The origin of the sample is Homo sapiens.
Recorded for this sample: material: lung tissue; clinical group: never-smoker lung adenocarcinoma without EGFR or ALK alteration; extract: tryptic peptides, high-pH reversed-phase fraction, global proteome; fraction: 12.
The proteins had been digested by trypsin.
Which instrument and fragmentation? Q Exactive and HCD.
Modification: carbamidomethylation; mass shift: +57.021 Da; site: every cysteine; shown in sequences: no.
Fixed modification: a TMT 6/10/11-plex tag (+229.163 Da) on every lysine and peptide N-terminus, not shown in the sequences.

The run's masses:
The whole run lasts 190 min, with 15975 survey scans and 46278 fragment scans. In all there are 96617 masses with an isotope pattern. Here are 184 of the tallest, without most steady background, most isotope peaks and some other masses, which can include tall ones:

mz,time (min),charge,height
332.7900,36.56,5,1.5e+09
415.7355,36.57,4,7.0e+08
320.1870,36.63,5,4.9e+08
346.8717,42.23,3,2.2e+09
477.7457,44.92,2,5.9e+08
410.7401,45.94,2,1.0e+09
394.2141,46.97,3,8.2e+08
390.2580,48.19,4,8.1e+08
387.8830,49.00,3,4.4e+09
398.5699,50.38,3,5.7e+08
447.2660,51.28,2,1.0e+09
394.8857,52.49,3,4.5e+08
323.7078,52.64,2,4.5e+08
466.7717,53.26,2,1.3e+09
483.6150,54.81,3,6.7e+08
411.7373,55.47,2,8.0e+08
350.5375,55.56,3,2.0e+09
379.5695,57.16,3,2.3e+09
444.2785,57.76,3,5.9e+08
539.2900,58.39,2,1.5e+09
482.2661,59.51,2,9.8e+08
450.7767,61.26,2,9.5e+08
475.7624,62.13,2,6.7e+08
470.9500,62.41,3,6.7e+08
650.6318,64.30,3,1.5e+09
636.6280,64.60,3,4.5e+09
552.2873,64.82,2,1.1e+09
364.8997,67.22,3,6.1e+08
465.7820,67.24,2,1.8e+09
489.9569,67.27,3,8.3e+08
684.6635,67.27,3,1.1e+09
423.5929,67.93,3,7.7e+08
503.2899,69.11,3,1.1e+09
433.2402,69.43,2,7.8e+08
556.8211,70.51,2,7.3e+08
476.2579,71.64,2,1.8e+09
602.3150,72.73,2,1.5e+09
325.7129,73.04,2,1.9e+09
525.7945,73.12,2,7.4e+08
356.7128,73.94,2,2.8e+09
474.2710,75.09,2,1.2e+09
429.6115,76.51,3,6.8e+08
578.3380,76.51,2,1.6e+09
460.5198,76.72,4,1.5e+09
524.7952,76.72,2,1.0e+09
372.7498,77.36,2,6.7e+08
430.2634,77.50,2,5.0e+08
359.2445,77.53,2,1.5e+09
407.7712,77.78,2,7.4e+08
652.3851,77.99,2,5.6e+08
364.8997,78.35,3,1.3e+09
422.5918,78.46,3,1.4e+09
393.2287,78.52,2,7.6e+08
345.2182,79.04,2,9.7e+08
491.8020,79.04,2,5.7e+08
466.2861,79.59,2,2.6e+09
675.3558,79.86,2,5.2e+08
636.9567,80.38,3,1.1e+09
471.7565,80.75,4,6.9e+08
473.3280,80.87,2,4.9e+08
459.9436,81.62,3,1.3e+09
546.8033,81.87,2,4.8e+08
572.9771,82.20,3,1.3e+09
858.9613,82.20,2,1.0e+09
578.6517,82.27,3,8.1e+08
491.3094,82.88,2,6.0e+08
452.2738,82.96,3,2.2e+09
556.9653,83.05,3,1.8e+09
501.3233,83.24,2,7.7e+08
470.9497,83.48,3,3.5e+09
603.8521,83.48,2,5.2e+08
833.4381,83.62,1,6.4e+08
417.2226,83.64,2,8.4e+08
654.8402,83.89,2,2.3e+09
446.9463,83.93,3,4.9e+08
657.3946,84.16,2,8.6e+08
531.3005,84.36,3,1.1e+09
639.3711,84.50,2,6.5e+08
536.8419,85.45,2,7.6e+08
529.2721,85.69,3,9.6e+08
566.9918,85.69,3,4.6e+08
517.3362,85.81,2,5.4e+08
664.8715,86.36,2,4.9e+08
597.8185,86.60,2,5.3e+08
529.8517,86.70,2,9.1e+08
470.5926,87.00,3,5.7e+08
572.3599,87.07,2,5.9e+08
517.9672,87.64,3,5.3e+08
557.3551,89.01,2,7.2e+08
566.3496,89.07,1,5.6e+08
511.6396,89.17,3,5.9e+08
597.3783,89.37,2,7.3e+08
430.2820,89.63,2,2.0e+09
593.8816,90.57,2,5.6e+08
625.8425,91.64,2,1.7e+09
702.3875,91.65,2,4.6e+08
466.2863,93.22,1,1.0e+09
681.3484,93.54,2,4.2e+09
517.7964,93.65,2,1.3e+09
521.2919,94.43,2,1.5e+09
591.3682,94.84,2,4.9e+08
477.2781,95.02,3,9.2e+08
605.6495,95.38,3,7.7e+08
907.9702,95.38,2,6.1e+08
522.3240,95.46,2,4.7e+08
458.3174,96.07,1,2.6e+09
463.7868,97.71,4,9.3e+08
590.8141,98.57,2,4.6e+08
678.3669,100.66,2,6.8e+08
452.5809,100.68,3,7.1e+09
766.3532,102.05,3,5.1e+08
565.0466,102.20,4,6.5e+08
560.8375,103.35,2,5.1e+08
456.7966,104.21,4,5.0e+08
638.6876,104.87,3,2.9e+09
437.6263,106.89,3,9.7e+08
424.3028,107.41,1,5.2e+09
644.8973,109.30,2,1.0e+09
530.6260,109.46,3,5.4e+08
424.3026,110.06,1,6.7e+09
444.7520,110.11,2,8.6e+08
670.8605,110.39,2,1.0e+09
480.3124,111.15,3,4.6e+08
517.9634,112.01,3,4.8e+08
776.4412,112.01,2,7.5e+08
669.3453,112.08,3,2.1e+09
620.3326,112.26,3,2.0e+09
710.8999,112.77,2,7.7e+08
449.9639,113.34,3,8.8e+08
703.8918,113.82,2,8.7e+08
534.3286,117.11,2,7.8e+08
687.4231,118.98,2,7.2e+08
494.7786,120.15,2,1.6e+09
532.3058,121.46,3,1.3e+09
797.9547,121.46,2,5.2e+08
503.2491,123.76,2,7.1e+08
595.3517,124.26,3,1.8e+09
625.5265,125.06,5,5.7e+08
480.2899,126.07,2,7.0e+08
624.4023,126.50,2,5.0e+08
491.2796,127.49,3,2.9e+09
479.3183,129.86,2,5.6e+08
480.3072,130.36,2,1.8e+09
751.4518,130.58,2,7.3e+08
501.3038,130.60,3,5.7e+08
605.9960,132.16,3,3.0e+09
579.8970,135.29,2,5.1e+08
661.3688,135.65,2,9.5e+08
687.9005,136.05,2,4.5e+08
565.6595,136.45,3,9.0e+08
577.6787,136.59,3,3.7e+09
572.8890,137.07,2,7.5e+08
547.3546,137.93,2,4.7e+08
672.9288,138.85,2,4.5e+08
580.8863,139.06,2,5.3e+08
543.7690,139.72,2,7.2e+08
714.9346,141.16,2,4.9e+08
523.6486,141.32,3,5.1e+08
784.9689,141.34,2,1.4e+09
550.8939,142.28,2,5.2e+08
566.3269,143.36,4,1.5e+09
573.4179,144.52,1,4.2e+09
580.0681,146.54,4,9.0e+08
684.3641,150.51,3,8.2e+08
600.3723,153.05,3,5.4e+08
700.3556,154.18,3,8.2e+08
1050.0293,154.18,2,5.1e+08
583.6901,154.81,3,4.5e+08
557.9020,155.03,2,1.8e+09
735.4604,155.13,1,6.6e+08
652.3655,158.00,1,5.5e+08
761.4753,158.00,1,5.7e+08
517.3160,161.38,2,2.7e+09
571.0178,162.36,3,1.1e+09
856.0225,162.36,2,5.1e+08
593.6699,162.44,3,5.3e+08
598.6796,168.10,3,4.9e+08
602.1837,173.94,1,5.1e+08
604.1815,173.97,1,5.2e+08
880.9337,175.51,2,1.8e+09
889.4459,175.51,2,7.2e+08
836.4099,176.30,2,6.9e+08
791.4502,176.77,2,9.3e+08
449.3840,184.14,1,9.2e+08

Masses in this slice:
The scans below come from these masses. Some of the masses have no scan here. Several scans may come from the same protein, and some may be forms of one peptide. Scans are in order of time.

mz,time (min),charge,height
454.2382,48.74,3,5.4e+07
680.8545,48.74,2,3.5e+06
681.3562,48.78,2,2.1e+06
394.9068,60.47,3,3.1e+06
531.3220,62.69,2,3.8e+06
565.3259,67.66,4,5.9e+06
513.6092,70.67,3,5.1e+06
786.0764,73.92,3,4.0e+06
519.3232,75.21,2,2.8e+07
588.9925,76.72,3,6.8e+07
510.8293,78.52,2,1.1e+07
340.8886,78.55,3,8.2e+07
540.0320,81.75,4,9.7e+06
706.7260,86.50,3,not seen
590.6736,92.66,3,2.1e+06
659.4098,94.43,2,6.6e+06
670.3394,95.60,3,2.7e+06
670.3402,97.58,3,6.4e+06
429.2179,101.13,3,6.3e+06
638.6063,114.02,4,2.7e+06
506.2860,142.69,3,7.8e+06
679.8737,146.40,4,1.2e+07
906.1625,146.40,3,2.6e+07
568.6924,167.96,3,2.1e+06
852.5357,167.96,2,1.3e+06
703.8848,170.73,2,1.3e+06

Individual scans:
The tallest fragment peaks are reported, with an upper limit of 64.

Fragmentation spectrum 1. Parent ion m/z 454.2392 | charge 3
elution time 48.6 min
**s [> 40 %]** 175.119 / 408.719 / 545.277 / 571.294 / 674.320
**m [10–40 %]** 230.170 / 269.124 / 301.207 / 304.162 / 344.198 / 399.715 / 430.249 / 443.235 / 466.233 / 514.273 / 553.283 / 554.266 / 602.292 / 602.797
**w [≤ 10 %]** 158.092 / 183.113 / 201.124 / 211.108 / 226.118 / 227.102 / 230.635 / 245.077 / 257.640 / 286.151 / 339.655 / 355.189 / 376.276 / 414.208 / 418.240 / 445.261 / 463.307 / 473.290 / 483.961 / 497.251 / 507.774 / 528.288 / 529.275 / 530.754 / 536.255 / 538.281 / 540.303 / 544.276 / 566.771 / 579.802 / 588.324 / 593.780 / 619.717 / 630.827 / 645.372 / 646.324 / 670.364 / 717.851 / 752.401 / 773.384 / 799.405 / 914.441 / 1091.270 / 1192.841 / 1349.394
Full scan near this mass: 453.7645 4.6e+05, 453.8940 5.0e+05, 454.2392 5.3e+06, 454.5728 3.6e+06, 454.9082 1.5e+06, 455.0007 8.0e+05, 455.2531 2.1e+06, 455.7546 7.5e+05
Peaks accounted for: y1+ +R = 175.119, y2+ +E = 304.162, y3++ +R = 230.635, y4+ +Q = 588.324, y5++ +V = 344.198, y6++ +E = 408.719, y7++ +D = 466.233, y8++ +E = 530.754, b1+ +A = 301.207, b2+ +E = 430.249, b3+ +D = 545.277, b4+ +E = 674.320, b5+ +V = 773.384, b7++ +QR = 529.275, y1-NH3+ = 158.092, y2-H2O+ = 286.151, y3-NH3+ = 443.235, y4-NH3+ = 571.294, y5-NH3+ = 670.364, y6-NH3+ = 799.405, y6-H2O++ = 399.715, y7-NH3+ = 914.441, a4+ = 646.324, ED internal = 245.077, QRE internal = 414.208, whole tag = 230.170
Potential peptides:
  AEDEVQRER | 0.99
Source protein: Heat shock 70 kDa protein 1A (HSPA1A, P0DMV8)

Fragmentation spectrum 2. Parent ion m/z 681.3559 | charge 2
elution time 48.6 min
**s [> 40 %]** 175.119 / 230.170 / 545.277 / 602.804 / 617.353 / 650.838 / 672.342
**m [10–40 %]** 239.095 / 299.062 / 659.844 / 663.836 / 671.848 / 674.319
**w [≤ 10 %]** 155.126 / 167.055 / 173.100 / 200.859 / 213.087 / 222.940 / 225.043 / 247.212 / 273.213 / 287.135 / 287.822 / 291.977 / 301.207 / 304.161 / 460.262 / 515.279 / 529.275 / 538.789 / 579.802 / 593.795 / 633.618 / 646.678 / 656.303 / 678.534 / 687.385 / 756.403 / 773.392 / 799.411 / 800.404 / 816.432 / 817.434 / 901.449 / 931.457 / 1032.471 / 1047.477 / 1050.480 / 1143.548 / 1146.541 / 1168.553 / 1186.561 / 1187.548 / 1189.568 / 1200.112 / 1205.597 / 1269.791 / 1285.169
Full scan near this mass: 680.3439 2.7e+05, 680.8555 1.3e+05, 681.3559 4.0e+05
Peaks accounted for: y1+ +R = 175.119, y2+ +E = 304.161, y3+ +R = 460.262, y5+ +VQ = 687.385, y6+ +E = 816.432, y7+ +D = 931.457, b1+ +A = 301.207, b3+ +ED = 545.277, b4+ +E = 674.319, b5+ +V = 773.392, b6+ +Q = 901.449, b7++ +R = 529.275, b8++ +E = 593.795, y2-NH3+ = 287.135, y6-NH3+ = 799.411, b4-H2O+ = 656.303, a1+ = 273.213, precursor-H2O++ = 671.848, precursor-NH3++ = 672.342, whole tag = 230.170, y6+ M+1 = 817.434
Potential peptides:
  AEDEVQRER via the M+1 peak | 0.99
Source protein: Heat shock 70 kDa protein 1A (HSPA1A, P0DMV8)

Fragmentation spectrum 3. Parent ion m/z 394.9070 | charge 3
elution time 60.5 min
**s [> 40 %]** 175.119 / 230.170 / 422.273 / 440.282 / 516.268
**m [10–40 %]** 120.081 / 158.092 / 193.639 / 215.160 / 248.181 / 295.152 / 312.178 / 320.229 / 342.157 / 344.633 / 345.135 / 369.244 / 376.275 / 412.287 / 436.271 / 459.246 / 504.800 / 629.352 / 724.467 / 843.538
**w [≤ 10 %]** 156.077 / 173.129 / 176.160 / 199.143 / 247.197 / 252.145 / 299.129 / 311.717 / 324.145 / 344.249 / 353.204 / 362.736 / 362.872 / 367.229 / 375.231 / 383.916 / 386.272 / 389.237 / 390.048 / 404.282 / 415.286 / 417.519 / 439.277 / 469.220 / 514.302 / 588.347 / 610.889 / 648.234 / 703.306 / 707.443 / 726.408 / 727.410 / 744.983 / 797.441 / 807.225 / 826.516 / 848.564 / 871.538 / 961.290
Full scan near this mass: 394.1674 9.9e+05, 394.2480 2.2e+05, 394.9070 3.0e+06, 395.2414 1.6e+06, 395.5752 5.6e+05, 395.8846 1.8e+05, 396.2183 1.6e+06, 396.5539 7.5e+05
Peaks accounted for: y1+ +R = 175.119, y2+ +H = 312.178, y3+ +F = 459.246, y4+ +G = 516.268, y5+ +I = 629.352, y6+ +P = 726.408, y7+ +A = 797.441, b1+ +R = 386.272, b1++ = 193.639, b5+ = 724.467, b5++ = 362.736, b6+ +F = 871.538, b6++ = 436.271, b7++ +H = 504.800, y1-NH3+ = 158.092, y2-NH3+ = 295.152, b2-NH3+ = 440.282, b5-NH3+ = 707.443, a6+ = 843.538, GFH internal = 342.157, imm F = 120.081, whole tag = 230.170
Potential peptides:
  RAPIGFHR | 0.99
Source protein: Spermatogenesis-defective protein 39 homolog (VIPAS39, Q9H9C1)

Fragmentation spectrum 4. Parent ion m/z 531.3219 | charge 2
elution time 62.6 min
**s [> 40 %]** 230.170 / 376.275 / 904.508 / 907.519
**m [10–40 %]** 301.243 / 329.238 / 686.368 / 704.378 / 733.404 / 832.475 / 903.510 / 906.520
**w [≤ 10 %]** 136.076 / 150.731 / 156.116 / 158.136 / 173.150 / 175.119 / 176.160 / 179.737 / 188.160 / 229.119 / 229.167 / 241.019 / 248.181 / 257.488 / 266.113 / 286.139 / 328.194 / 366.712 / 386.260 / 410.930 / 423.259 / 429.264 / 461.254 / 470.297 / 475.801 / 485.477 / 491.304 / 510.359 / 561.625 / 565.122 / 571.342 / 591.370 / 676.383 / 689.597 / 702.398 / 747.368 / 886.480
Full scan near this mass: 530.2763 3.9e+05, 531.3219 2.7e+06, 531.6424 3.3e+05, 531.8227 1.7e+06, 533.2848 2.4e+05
Peaks accounted for: y1+ +K = 376.275, y2+ +N[Deamidated] = 491.304, y5+ +GAG = 676.383, y6+ +G = 733.404, b1+ +V = 329.238, b2+ +G = 386.260, b5+ +GAG = 571.342, b6+ +N[Deamidated] = 686.368, a1+ = 301.243, whole tag = 230.170
Potential peptides:
  VGGAGN[Deamidated]K | 0.95
Source protein: 3'(2'),5'-bisphosphate nucleotidase 1 (BPNT1, O95861)

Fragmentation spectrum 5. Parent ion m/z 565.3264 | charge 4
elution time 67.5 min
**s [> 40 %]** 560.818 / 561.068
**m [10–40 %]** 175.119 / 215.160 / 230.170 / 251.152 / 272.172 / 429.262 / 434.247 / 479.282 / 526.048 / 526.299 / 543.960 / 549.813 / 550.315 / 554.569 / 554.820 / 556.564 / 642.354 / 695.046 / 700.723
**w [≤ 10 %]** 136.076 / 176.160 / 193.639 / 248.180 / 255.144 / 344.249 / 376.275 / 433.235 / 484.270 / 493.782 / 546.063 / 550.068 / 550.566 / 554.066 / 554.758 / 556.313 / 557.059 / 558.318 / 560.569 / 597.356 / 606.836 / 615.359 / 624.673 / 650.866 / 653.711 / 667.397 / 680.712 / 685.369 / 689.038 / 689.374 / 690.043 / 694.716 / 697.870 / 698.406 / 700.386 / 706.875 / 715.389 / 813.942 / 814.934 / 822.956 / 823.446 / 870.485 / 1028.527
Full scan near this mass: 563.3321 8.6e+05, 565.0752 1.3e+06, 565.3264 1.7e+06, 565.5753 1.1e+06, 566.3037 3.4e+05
Peaks accounted for: y1+ +R = 175.119, y2+ +P = 272.172, y5++ +NNK = 429.262, y6++ +E = 493.782, y9++ +ASR = 650.866, y9+++ = 434.247, y10++ +E = 715.389, y14+++ = 624.673, b1++ +R = 193.639, b2++ +D = 251.152, b6++ = 479.282, b8++ +AS = 558.318, b12++ = 814.934, y2-NH3+ = 255.144, y8-NH3++ = 606.836, y9-NH3++ = 642.354, y10-NH3++ = 706.875, y12-NH3++ = 813.942, y13-NH3++ = 870.485, b2-NH3+ = 484.270, b3-NH3+ = 597.356, b4-NH3+ = 698.406, precursor-H2O++++ = 560.569, precursor-NH3++++ = 560.818, whole tag = 230.170, precursor-NH3++++ M+1 = 561.068
Potential peptides:
  RDITLEASRENNKPR via the M+1 peak | 0.99
Source protein: Serine/threonine-protein phosphatase 2A 55 kDa regulatory subunit B alpha isoform (PPP2R2A, P63151)

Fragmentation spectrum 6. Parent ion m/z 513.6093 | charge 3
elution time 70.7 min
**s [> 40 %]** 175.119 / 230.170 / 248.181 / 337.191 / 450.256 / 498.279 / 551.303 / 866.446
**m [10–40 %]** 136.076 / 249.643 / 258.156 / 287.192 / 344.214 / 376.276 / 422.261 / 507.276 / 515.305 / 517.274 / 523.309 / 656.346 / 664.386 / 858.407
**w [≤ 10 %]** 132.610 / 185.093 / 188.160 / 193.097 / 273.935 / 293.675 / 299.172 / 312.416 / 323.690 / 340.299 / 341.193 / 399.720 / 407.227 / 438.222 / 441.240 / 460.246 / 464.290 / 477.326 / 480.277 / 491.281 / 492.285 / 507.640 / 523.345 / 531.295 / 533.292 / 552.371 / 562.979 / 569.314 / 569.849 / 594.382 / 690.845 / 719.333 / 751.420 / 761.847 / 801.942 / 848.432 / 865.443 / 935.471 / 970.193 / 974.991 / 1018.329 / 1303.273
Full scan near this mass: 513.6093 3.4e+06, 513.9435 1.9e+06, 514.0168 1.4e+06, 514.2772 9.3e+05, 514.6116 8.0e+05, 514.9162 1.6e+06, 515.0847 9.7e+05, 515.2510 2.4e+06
Peaks accounted for: y1+ +R = 175.119, y4+ +PSR = 515.305, y4++ = 258.156, y5++ +A = 293.675, y6++ +S = 337.191, y8++ +SD = 438.222, b1+ +G = 287.192, b2+ +Y = 450.256, b3+ +T = 551.303, b4+ +I = 664.386, b5+ +S = 751.420, b6+ +D = 866.446, y4-NH3+ = 498.279, y4-NH3++ = 249.643, y5-NH3+ = 569.314, y6-NH3+ = 656.346, y8-NH3+ = 858.407, b3-H2O+ = 533.292, b6-H2O+ = 848.432, b7-H2O+ = 935.471, a2+ = 422.261, a3+ = 523.309, PS internal = 185.093, PSR internal = 341.193, imm Y = 136.076, whole tag = 230.170
Potential peptides:
  GYTISDSAPSRR | 0.99
Source protein: Tuberin (TSC2, P49815)

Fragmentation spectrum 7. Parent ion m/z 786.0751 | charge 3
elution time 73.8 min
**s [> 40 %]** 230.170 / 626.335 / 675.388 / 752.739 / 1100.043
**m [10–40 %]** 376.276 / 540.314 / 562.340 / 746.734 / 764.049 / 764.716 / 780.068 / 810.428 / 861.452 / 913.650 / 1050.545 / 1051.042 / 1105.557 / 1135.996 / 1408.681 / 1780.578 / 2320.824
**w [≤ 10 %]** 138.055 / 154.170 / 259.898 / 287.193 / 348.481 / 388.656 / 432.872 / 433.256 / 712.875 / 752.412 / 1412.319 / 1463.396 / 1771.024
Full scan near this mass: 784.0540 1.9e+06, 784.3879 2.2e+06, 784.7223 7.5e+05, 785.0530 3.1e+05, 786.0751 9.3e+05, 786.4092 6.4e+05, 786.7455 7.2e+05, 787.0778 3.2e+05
Peaks accounted for: no ion series assigned
Potential peptides: unidentified

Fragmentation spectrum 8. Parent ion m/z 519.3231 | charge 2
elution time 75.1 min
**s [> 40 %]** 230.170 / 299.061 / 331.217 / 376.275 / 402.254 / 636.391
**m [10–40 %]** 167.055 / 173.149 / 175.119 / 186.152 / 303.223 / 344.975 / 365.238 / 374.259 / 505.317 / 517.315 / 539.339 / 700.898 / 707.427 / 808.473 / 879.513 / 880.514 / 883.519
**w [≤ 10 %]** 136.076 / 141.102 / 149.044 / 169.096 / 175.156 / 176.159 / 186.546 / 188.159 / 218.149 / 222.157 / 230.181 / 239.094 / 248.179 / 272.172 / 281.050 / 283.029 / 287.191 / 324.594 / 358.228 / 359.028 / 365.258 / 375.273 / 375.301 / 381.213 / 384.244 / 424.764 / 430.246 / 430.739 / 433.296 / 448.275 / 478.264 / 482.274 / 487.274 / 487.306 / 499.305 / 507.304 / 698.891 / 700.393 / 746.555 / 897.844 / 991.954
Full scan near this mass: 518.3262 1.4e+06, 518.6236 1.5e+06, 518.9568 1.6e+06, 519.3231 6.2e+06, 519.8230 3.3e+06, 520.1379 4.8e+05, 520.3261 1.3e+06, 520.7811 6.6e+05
Peaks accounted for: no ion series assigned
Potential peptides: unidentified

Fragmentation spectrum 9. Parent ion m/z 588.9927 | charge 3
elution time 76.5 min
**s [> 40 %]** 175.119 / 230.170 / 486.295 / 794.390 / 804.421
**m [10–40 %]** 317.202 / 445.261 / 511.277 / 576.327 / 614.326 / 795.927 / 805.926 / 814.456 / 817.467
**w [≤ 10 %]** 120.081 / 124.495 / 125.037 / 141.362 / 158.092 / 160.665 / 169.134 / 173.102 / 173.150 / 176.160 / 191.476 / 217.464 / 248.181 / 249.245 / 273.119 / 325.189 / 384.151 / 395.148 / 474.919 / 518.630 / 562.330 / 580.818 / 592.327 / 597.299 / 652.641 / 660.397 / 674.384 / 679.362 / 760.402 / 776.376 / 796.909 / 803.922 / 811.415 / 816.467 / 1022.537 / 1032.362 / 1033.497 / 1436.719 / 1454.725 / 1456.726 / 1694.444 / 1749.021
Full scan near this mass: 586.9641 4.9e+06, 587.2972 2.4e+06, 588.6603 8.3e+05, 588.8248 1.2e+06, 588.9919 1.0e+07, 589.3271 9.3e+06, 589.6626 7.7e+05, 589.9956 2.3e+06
Peaks accounted for: y1+ +R = 175.119, y5+ = 614.326, y6++ +K = 486.295, b1+ +S = 317.202, b2+ +Q = 445.261, b3+ +F = 592.327, b4+ +S = 679.362, b5+ +D = 794.390, b6++ +K = 576.327, b8++ +PV = 674.384, b10++ +QD = 795.927, y1-NH3+ = 158.092, y2-NH3+ = 273.119, y5-NH3+ = 597.299, b5-H2O+ = 776.376, PVQ internal = 325.189, imm F = 120.081, whole tag = 230.170
Potential peptides:
  SQFSDKPVQDR | 0.99
Source protein: Chitinase domain-containing protein 1 (CHID1, Q9BWS9)

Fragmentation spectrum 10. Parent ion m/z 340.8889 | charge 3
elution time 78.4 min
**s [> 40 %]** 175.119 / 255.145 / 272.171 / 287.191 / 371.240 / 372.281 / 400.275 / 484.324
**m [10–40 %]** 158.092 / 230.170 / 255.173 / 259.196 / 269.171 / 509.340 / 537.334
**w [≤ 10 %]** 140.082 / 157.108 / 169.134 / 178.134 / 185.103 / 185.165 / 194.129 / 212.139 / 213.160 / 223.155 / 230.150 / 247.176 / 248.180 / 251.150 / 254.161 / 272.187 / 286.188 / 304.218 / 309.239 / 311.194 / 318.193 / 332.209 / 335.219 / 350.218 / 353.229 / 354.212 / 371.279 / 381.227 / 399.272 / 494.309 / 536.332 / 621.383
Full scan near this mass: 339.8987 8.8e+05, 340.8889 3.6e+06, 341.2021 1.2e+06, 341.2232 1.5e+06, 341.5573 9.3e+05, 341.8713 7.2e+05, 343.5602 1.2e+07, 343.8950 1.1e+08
Peaks accounted for: y1+ +R = 175.119, y2+ +P = 272.171, y3+ +V = 371.240, y4+ +I = 484.324, y5+ +H = 621.383, y5++ = 311.194, b1+ +G = 287.191, b2+ +L = 400.275, b3+ +H = 537.334, b3++ = 269.171, y1-H2O+ = 157.108, y1-NH3+ = 158.092, y2-H2O+ = 254.161, y2-NH3+ = 255.145, y3-H2O+ = 353.229, y3-NH3+ = 354.212, a1+ = 259.196, a2+ = 372.281, a3+ = 509.340, IV-CO internal = 185.165, IV internal = 213.160, LH-CO internal = 223.155, LH internal = 251.150, HIV internal = 350.218, whole tag = 230.170
Potential peptides:
  GLHIVPR | 0.99
Source protein: Chitinase domain-containing protein 1 (CHID1, Q9BWS9)

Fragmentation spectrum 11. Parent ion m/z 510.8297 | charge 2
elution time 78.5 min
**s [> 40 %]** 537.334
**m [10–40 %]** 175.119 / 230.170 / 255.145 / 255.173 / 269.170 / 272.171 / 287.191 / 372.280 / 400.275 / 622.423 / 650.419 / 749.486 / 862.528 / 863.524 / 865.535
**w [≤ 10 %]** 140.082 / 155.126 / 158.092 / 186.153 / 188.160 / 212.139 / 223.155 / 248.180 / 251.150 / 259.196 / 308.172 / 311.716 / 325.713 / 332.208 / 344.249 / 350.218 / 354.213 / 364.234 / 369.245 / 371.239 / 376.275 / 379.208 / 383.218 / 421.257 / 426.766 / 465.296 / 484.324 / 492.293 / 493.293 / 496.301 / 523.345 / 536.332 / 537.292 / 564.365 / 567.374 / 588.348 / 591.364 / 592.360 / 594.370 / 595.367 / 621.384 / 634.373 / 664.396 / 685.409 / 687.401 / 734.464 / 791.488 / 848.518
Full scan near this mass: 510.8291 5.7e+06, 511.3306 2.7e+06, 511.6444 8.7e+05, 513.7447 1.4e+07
The same neutral mass as scan 10, at another charge and at about the same time. Shared peaks include scan 10's b1+, b2+, b3+, y1+, y2+, y3+, y4+ and y5+.
Peaks accounted for: y1+ +R = 175.119, y2+ +P = 272.171, y3+ +V = 371.239, y4+ +I = 484.324, y5+ +H = 621.384, y6+ +L = 734.464, b1+ +G = 287.191, b2+ +L = 400.275, b3+ +H = 537.334, b4+ +I = 650.419, b4++ = 325.713, b5+ +V = 749.486, y1-NH3+ = 158.092, y2-NH3+ = 255.145, y3-NH3+ = 354.213, a1+ = 259.196, a2+ = 372.280, a4+ = 622.423, LH-CO internal = 223.155, LH internal = 251.150, HIV internal = 350.218, LHI internal = 364.234, whole tag = 230.170
Potential peptides:
  GLHIVPR | 0.99
Source protein: Chitinase domain-containing protein 1 (CHID1, Q9BWS9)

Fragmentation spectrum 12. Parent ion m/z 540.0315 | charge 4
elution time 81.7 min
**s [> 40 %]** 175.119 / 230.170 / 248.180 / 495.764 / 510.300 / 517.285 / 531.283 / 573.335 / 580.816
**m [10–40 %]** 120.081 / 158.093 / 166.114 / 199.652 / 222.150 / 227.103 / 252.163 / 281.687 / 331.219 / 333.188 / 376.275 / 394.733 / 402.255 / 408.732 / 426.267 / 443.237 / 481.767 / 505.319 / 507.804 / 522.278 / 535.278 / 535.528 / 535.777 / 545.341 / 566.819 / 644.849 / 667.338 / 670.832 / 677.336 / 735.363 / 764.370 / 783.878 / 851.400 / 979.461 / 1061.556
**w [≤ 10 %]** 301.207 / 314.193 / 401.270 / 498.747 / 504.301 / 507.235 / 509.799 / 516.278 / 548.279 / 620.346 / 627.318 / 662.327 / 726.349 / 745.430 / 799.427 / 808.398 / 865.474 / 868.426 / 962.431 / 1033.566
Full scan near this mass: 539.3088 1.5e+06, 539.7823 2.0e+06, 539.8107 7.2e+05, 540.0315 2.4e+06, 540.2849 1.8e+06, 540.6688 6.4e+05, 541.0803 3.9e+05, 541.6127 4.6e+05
Peaks accounted for: y1+ +R = 175.119, y2+ +R = 331.219, y2++ = 166.114, y7+ = 868.426, y8++ +Q = 498.747, y9++ +V = 548.279, y11++ +SA = 627.318, y12++ +S = 670.832, y14++ +PE = 783.878, b2++ +GR = 222.150, b5++ +FPE = 408.732, b7++ +SS = 495.764, b8+ +A = 1061.556, b8++ = 531.283, b9++ +V = 580.816, b10++ +Q = 644.849, y1-NH3+ = 158.093, y2-NH3+ = 314.193, y3-NH3+ = 443.237, y5-NH3+ = 677.336, y6-NH3+ = 764.370, y7-NH3+ = 851.400, y8-NH3+ = 979.461, y13-H2O++ = 726.349, b2-NH3+ = 426.267, b3-NH3+ = 573.335, b5-NH3+ = 799.427, b8-H2O++ = 522.278, a8+ = 1033.566, precursor-H2O++++ = 535.278, precursor-NH3++++ = 535.528, PE internal = 227.103, imm F = 120.081, whole tag = 230.170, precursor-NH3++++ M+1 = 535.777
Potential peptides:
  GRFPESSAVQSSSFERR via the M+1 peak | 0.99
Source protein: SAFB-like transcription modulator (SLTM, Q9NWH9)

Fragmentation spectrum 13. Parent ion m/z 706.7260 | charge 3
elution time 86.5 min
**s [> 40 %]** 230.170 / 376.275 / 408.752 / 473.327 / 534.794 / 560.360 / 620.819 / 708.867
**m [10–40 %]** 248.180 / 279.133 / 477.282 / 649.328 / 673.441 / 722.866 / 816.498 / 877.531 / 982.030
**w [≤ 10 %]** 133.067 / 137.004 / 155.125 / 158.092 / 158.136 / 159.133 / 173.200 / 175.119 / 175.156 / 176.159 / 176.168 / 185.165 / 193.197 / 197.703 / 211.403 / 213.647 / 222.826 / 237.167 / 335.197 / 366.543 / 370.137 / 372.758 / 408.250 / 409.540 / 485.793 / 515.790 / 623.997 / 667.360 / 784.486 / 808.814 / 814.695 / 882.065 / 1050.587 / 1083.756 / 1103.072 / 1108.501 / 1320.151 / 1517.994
Peaks accounted for: y1+ +K = 376.275, y2+ +P = 473.327, y2++ = 237.167, y3+ +S = 560.360, y4+ +I = 673.441, y6+ +GF = 877.531, b3+ +KND = 816.498, b3++ = 408.752, b4++ +H = 477.282, b5++ +D = 534.794, b7++ +GD = 620.819, b8++ +G = 649.328, b9++ +F = 722.866, whole tag = 230.170
Potential peptides:
  KNDHDGDGFISPK via the M+1 peak | 0.99
Source protein: Peptidyl-prolyl cis-trans isomerase FKBP7 (FKBP7, Q9Y680)

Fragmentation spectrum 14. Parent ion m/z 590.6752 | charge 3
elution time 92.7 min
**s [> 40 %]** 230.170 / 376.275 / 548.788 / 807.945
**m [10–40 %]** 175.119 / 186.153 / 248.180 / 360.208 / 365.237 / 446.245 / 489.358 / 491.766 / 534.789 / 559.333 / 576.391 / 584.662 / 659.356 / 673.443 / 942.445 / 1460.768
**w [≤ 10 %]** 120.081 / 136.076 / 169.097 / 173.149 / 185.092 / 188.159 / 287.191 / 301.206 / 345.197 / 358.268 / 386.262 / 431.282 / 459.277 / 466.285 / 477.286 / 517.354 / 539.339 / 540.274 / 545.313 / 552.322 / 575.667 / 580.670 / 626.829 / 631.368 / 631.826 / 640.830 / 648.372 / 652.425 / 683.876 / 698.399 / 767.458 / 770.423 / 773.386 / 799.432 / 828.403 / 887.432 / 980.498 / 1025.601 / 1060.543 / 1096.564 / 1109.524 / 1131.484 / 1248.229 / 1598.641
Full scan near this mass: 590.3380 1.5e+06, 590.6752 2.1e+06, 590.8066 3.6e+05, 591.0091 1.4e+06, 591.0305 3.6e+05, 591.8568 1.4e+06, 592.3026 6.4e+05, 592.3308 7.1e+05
Peaks accounted for: no ion series assigned
Potential peptides: no reliable match

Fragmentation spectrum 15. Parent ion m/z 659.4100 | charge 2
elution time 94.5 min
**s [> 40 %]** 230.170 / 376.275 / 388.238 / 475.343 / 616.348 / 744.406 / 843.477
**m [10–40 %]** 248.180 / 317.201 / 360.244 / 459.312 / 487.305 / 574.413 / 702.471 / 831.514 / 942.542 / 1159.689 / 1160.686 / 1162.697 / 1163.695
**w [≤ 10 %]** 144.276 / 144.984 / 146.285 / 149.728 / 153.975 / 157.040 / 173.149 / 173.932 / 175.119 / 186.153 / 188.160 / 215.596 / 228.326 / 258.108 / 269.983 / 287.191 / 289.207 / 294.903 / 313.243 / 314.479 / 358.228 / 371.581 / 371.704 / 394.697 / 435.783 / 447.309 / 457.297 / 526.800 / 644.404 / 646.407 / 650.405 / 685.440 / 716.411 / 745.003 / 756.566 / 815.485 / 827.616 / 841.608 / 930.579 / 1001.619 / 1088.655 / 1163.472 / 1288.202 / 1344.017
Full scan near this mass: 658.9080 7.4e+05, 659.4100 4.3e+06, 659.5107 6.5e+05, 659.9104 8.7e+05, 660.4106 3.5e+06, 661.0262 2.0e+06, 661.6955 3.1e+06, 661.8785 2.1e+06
Peaks accounted for: y1+ +K = 376.275, y2+ +V = 475.343, y3+ +V = 574.413, y4+ +Q = 702.471, y5+ +E = 831.514, y6+ +V = 930.579, y7+ +A = 1001.619, b1+ +S = 317.201, b2+ +A = 388.238, b3+ +V = 487.305, b4+ +E = 616.348, b5+ +Q = 744.406, b6+ +V = 843.477, b7+ +V = 942.542, y4-NH3+ = 685.440, a1+ = 289.207, a2+ = 360.244, a3+ = 459.312, a5+ = 716.411, a6+ = 815.485, precursor-H2O++ = 650.405, EQ internal = 258.108, whole tag = 230.170
Potential peptides:
  SAVEQVVK | 0.99
Source protein: E3 ubiquitin-protein ligase BRE1A (RNF20, Q5VTR2)

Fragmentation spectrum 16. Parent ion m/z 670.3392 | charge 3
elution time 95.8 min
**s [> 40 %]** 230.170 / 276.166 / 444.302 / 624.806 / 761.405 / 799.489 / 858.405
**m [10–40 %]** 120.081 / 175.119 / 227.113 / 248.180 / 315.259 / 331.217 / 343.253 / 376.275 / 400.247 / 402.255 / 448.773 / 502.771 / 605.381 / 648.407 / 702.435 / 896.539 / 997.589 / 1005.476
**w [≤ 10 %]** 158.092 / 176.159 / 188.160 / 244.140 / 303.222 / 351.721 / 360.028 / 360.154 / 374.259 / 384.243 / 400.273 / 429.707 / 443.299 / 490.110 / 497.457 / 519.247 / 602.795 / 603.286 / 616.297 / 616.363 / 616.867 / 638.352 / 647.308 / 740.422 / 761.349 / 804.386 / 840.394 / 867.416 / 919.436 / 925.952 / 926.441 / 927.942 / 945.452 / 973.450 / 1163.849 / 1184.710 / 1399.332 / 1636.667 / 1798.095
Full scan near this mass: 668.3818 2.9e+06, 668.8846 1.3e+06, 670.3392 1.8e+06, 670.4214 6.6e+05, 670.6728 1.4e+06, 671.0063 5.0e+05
Peaks accounted for: y1+ +R = 175.119, y2+ +T = 276.166, y4+ +NQ[Deamidated] = 519.247, y5+ +Q = 647.308, y6+ +N = 761.349, y7+ +P = 858.405, y7++ = 429.707, y8+ +F = 1005.476, y10++ +SR = 624.806, y13++ +PFD = 804.386, b1+ +T = 331.217, b2+ +A = 402.255, b5+ +PFD = 761.405, b7++ +SR = 502.771, b13++ = 867.416, y1-NH3+ = 158.092, y7-H2O+ = 840.394, y10-NH3++ = 616.297, b2-H2O+ = 384.243, a1+ = 303.222, a2+ = 374.259, SR internal = 244.140, PFD internal = 360.154, PFDSR internal = 603.286, imm F = 120.081, whole tag = 230.170
Potential peptides:
  TAPFDSRFPNQNQ[Deamidated]TR | 0.90
  TAPFDSRFPNQN[Deamidated]QTR | 0.05
The doubt is over which residue is modified.
Source protein: Cytochrome c oxidase subunit 6B1 (COX6B1, P14854)

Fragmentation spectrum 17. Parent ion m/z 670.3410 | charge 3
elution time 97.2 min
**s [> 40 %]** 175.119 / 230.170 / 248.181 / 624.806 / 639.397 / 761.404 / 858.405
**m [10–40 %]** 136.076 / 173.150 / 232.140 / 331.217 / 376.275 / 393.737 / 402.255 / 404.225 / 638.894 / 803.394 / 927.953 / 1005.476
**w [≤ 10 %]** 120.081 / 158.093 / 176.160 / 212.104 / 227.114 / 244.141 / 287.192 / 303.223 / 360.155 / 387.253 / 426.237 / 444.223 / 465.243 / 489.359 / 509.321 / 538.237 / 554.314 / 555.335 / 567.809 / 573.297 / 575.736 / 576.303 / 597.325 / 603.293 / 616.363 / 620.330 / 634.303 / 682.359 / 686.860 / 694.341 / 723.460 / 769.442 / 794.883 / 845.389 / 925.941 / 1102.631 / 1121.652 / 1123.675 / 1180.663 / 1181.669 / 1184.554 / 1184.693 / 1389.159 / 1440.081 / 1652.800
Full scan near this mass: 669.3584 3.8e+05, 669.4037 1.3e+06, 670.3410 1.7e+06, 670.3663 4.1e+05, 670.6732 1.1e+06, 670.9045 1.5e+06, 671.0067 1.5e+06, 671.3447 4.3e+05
Same precursor as scan 16. A modification may sit on another residue here, which would move the fragments between the two sites. Recurring here: that scan's b1+, b2+, b5+, y1+, y7+, y8+ and y10++.
Peaks accounted for: y1+ +R = 175.119, y3+ +QT = 404.225, y7+ = 858.405, y8+ +F = 1005.476, y10++ +SR = 624.806, b1+ +T = 331.217, b2+ +A = 402.255, b5+ +PFD = 761.404, b8++ +SRF = 576.303, b12++ = 803.394, y1-NH3+ = 158.093, b12-NH3++ = 794.883, a1+ = 303.223, PFD internal = 360.155, imm F = 120.081, whole tag = 230.170
Potential peptides:
  TAPFDSRFPNQN[Deamidated]QTR | 0.90
Source protein: Cytochrome c oxidase subunit 6B1 (COX6B1, P14854)

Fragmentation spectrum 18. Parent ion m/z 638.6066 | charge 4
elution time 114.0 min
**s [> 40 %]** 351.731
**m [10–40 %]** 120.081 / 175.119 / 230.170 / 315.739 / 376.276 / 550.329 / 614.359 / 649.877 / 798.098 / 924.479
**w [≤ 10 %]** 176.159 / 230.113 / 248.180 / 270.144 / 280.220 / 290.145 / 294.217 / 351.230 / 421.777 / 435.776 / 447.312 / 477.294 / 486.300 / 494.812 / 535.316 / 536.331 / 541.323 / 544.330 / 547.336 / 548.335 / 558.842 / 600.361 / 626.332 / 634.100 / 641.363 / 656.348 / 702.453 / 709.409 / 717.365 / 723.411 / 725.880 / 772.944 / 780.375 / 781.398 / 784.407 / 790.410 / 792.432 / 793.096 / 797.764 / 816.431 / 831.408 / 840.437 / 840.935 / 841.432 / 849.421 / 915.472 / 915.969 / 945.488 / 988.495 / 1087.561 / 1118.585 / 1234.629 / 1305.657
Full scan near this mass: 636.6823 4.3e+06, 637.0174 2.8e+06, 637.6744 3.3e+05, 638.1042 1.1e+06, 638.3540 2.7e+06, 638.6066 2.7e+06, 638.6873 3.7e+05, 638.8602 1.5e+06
Peaks accounted for: y1+ +R = 175.119, y2+ +D = 290.145, y10++ = 626.332, y12++ +QA = 725.880, y14++ +TQ = 840.437, y16++ +PA = 924.479, b1++ +K = 294.217, b2+ +D = 702.453, b2++ = 351.731, b4++ +PA = 435.776, b5++ +T = 486.300, b6++ +Q = 550.329, b7++ +Q = 614.359, b8++ +A = 649.877, b9++ +F = 723.411, b10++ +V = 772.944, b17+++ = 792.432, y4-H2O+ = 541.323, y5-NH3+ = 656.348, y6-NH3+ = 784.407, y7-NH3+ = 841.432, y8-NH3+ = 988.495, y9-NH3+ = 1087.561, y10-NH3+ = 1234.629, y11-NH3+ = 1305.657, y12-NH3++ = 717.365, y13-NH3++ = 781.398, y16-H2O++ = 915.472, y16-NH3++ = 915.969, b5-H2O++ = 477.294, b8-NH3++ = 641.363, TQ internal = 230.113, PAT internal = 270.144, imm F = 120.081, whole tag = 230.170, y14++ M+1 = 840.935
Potential peptides:
  KDPATQQAFVFGQNLRDR via the M+2 peak | 0.99
Source protein: Ran-binding protein 3 (RANBP3, Q9H6Z4)

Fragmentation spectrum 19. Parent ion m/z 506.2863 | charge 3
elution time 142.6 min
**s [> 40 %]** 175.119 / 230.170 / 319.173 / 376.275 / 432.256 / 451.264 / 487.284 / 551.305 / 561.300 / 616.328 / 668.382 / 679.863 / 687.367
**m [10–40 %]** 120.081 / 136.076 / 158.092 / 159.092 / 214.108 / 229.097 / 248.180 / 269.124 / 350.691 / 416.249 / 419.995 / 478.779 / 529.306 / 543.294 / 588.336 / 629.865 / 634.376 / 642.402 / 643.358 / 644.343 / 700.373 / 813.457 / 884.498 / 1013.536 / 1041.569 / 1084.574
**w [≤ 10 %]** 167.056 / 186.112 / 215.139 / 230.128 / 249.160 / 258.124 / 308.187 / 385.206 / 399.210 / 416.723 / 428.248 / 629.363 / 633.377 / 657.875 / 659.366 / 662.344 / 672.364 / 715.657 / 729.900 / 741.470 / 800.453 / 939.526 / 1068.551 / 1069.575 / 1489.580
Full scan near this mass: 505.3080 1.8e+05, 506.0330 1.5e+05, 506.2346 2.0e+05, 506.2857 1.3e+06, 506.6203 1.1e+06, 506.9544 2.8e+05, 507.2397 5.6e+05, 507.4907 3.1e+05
Peaks accounted for: y1+ +R = 175.119, y3+ +SG = 319.173, y4+ +I = 432.256, y5+ +E = 561.300, y8++ +ALR = 451.264, y10++ +AE = 551.305, b1+ +W = 416.249, b2+ +A = 487.284, b3+ +E = 616.328, b4+ +A = 687.367, b5+ +L = 800.453, b6++ +R = 478.779, b7++ +E = 543.294, b9++ +IS = 643.358, y1-NH3+ = 158.092, y6-NH3+ = 700.373, y6-NH3++ = 350.691, y7-NH3+ = 813.457, y8-NH3+ = 884.498, y9-NH3+ = 1013.536, y10-NH3+ = 1084.574, b6-NH3+ = 939.526, a3+ = 588.336, AEAL internal = 385.206, imm W = 159.092, whole tag = 230.170
Potential peptides:
  WAEALREISGR | 0.99
Source protein: V-type proton ATPase catalytic subunit A (ATP6V1A, P38606)

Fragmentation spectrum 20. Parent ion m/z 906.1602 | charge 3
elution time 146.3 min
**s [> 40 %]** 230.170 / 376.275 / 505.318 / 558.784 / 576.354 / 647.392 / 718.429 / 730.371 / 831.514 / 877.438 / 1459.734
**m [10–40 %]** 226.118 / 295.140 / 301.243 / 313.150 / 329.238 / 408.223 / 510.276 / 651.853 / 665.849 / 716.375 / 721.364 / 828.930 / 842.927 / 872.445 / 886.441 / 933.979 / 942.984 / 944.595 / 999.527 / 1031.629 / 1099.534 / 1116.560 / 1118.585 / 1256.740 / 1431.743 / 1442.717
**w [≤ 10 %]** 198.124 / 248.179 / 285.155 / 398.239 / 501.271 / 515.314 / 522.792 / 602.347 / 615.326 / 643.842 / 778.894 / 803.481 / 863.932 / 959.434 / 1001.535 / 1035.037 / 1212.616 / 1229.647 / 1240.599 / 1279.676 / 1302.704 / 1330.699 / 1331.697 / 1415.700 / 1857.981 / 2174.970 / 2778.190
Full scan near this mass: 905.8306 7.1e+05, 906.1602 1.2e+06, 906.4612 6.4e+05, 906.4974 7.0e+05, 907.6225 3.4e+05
Peaks accounted for: y1+ +K = 376.275, y2+ +E = 505.318, y3+ +A = 576.354, y4+ +A = 647.392, y5+ +A = 718.429, y6+ +L = 831.514, y7+ +I = 944.595, y8+ +S = 1031.629, y10+ +PQ = 1256.740, b1+ +V = 329.238, b2+ +W = 515.314, b3+ +S = 602.347, b6+ +RNE = 1001.535, b6++ = 501.271, b7+ +D = 1116.560, b7++ = 558.784, b8+ +I = 1229.647, b8++ = 615.326, b9+ +T = 1330.699, b9++ = 665.849, b10+ +E = 1459.734, b10++ = 730.371, b11++ +P = 778.894, b12++ +Q = 842.927, b13++ +S = 886.441, b14++ +I = 942.984, b15++ +L = 999.527, b16++ +A = 1035.037, b7-NH3+ = 1099.534, b8-NH3+ = 1212.616, b10-NH3+ = 1442.717, b10-H2O++ = 721.364, b13-H2O++ = 877.438, b14-H2O++ = 933.979, a1+ = 301.243, a9+ = 1302.704, a10+ = 1431.743, PQ-CO internal = 198.124, PQ internal = 226.118, PQS-H2O internal = 295.140, PQS internal = 313.150, whole tag = 230.170, b9+ M+1 = 1331.697
Potential peptides:
  VWSRNEDITEPQSILAAAEK via the M+1 peak | 0.99
Source protein: Glutathione S-transferase kappa 1 (GSTK1, Q9Y2Q3)

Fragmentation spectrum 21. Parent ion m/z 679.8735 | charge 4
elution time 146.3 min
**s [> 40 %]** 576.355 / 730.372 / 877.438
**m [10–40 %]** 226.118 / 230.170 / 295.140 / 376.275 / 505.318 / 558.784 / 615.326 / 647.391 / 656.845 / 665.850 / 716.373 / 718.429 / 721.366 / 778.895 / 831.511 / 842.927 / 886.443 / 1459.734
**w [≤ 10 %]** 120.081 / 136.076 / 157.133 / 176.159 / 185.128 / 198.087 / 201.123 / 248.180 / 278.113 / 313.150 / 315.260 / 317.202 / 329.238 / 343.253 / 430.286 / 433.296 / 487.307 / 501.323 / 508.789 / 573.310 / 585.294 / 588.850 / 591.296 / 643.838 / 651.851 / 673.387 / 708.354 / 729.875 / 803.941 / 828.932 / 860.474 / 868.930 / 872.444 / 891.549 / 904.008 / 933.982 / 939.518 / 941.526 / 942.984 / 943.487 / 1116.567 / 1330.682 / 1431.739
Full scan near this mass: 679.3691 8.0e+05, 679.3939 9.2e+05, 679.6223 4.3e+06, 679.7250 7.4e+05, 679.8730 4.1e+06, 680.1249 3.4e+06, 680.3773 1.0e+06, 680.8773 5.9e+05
Peaks accounted for: y1+ +K = 376.275, y2+ +E = 505.318, y3+ +A = 576.355, y4+ +A = 647.391, y5+ +A = 718.429, y6+ +L = 831.511, b1+ +V = 329.238, b7+ = 1116.567, b7++ = 558.784, b8++ +I = 615.326, b9+ +T = 1330.682, b9++ = 665.850, b10+ +E = 1459.734, b10++ = 730.372, b11++ +P = 778.895, b12++ +Q = 842.927, b13++ +S = 886.443, b14++ +I = 942.984, y2-H2O+ = 487.307, b9-H2O++ = 656.845, b10-H2O++ = 721.366, b13-H2O++ = 877.438, b14-H2O++ = 933.982, a10+ = 1431.739, LA-CO internal = 157.133, LA internal = 185.128, SI internal = 201.123, PQ internal = 226.118, PQS-H2O internal = 295.140, PQS internal = 313.150, whole tag = 230.170, b14++ M+1 = 943.487
Potential peptides:
  VWSRNEDITEPQSILAAAEK via the M+1 peak | 0.99
Source protein: Glutathione S-transferase kappa 1 (GSTK1, Q9Y2Q3)

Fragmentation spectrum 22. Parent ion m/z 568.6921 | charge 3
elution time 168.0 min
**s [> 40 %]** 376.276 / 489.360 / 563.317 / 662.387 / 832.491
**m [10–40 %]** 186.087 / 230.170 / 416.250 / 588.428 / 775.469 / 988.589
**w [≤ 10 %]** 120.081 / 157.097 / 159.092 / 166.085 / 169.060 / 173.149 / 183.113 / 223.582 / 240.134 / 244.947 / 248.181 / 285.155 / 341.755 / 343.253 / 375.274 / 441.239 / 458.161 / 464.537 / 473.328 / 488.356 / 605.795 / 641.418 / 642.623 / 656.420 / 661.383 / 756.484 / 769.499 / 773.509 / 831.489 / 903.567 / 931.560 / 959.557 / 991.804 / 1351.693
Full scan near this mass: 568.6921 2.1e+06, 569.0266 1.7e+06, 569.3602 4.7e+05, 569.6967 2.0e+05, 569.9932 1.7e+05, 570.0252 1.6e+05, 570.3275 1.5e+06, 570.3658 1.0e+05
Peaks accounted for: y1+ +K = 376.276, y2+ +I = 489.360, y3+ +V = 588.428, y5+ +GQ = 773.509, b1+ +W = 416.250, b2+ +F = 563.317, b3+ +V = 662.387, b4+ +L = 775.469, b5+ +G = 832.491, b6+ +V = 931.560, b7+ +G = 988.589, y5-NH3+ = 756.484, a6+ = 903.567, GV internal = 157.097, GQ internal = 186.087, VGQ internal = 285.155, imm F = 120.081, imm W = 159.092, whole tag = 230.170
Potential peptides:
  WFVLGVGQVIK | 0.99
Source protein: Peptidyl-prolyl cis-trans isomerase FKBP7 (FKBP7, Q9Y680)

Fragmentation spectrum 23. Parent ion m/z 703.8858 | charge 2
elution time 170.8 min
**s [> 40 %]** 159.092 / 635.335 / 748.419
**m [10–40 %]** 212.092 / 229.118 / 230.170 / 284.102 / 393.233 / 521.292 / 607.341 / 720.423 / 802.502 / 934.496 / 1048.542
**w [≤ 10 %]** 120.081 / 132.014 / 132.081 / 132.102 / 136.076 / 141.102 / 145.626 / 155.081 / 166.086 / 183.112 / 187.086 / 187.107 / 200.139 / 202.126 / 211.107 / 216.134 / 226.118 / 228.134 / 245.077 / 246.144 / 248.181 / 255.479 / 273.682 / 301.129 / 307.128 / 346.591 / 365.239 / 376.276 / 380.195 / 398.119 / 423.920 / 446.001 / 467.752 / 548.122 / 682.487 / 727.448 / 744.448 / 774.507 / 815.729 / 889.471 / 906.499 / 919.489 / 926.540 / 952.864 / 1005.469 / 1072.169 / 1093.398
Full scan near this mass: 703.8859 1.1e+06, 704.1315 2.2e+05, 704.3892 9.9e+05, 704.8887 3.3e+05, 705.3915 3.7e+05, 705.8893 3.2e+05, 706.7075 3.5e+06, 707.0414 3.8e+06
Peaks accounted for: y1+ +L = 132.102, y2+ +N = 246.144, b1+ +Y = 393.233, b2+ +Q = 521.292, b3+ +N = 635.335, b4+ +I = 748.419, b5+ +W = 934.496, b6+ +N = 1048.542, y2-H2O+ = 228.134, y2-NH3+ = 229.118, a1+ = 365.239, a3+ = 607.341, a4+ = 720.423, a5+ = 906.499, WN internal = 301.129, imm Y = 136.076, imm W = 159.092, whole tag = 230.170
Potential peptides:
  YQNIWNINL | 0.99
Source protein: Glutathione S-transferase kappa 1 (GSTK1, Q9Y2Q3)

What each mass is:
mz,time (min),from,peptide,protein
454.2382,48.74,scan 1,AEDEVQRER,HSPA1A
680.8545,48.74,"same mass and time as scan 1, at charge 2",AEDEVQRER,HSPA1A
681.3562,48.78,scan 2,AEDEVQRER via the M+1 peak,HSPA1A
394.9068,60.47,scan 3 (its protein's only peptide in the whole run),RAPIGFHR,VIPAS39 (rests on one peptide)
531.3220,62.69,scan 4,VGGAGN[Deamidated]K,BPNT1
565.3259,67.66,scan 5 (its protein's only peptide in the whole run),RDITLEASRENNKPR via the M+1 peak,PPP2R2A (rests on one peptide)
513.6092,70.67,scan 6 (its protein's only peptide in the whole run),GYTISDSAPSRR,TSC2 (rests on one peptide)
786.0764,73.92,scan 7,not assigned,-
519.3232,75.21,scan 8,not assigned,-
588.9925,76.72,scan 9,SQFSDKPVQDR,CHID1
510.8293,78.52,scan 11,GLHIVPR,CHID1
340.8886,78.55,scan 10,GLHIVPR,CHID1
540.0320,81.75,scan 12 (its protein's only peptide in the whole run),GRFPESSAVQSSSFERR via the M+1 peak,SLTM (rests on one peptide)
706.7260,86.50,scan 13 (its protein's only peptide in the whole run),KNDHDGDGFISPK via the M+1 peak,FKBP7 (rests on one peptide)
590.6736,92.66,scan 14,not assigned,-
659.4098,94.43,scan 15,SAVEQVVK,RNF20
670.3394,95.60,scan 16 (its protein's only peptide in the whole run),TAPFDSRFPNQNQ[Deamidated]TR (site uncertain),COX6B1 (rests on one peptide)
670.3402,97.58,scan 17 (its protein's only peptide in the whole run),TAPFDSRFPNQN[Deamidated]QTR,COX6B1 (rests on one peptide)
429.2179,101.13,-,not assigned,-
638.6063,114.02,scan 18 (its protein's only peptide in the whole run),KDPATQQAFVFGQNLRDR via the M+2 peak,RANBP3 (rests on one peptide)
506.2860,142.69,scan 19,WAEALREISGR,ATP6V1A
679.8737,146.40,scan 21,VWSRNEDITEPQSILAAAEK via the M+1 peak,GSTK1
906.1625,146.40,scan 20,VWSRNEDITEPQSILAAAEK via the M+1 peak,GSTK1
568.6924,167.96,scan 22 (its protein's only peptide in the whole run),WFVLGVGQVIK,FKBP7 (rests on one peptide)
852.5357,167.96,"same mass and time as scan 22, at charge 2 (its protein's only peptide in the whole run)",WFVLGVGQVIK,FKBP7 (rests on one peptide)
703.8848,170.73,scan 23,YQNIWNINL,GSTK1

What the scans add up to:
- Scans 9, 10 and 11: 2 peptides of Chitinase domain-containing protein 1 (CHID1, Q9BWS9). These scans cover residues 38-48 and 143-149 of its 393 residues.
- Scans 13 and 22: 2 peptides of Peptidyl-prolyl cis-trans isomerase FKBP7 (FKBP7, Q9Y680). These scans cover residues 84-94 and 200-212 of its 222 residues.
- Scans 20, 21 and 23: 2 peptides of Glutathione S-transferase kappa 1 (GSTK1, Q9Y2Q3). These scans cover residues 29-37 and 125-144 of its 226 residues.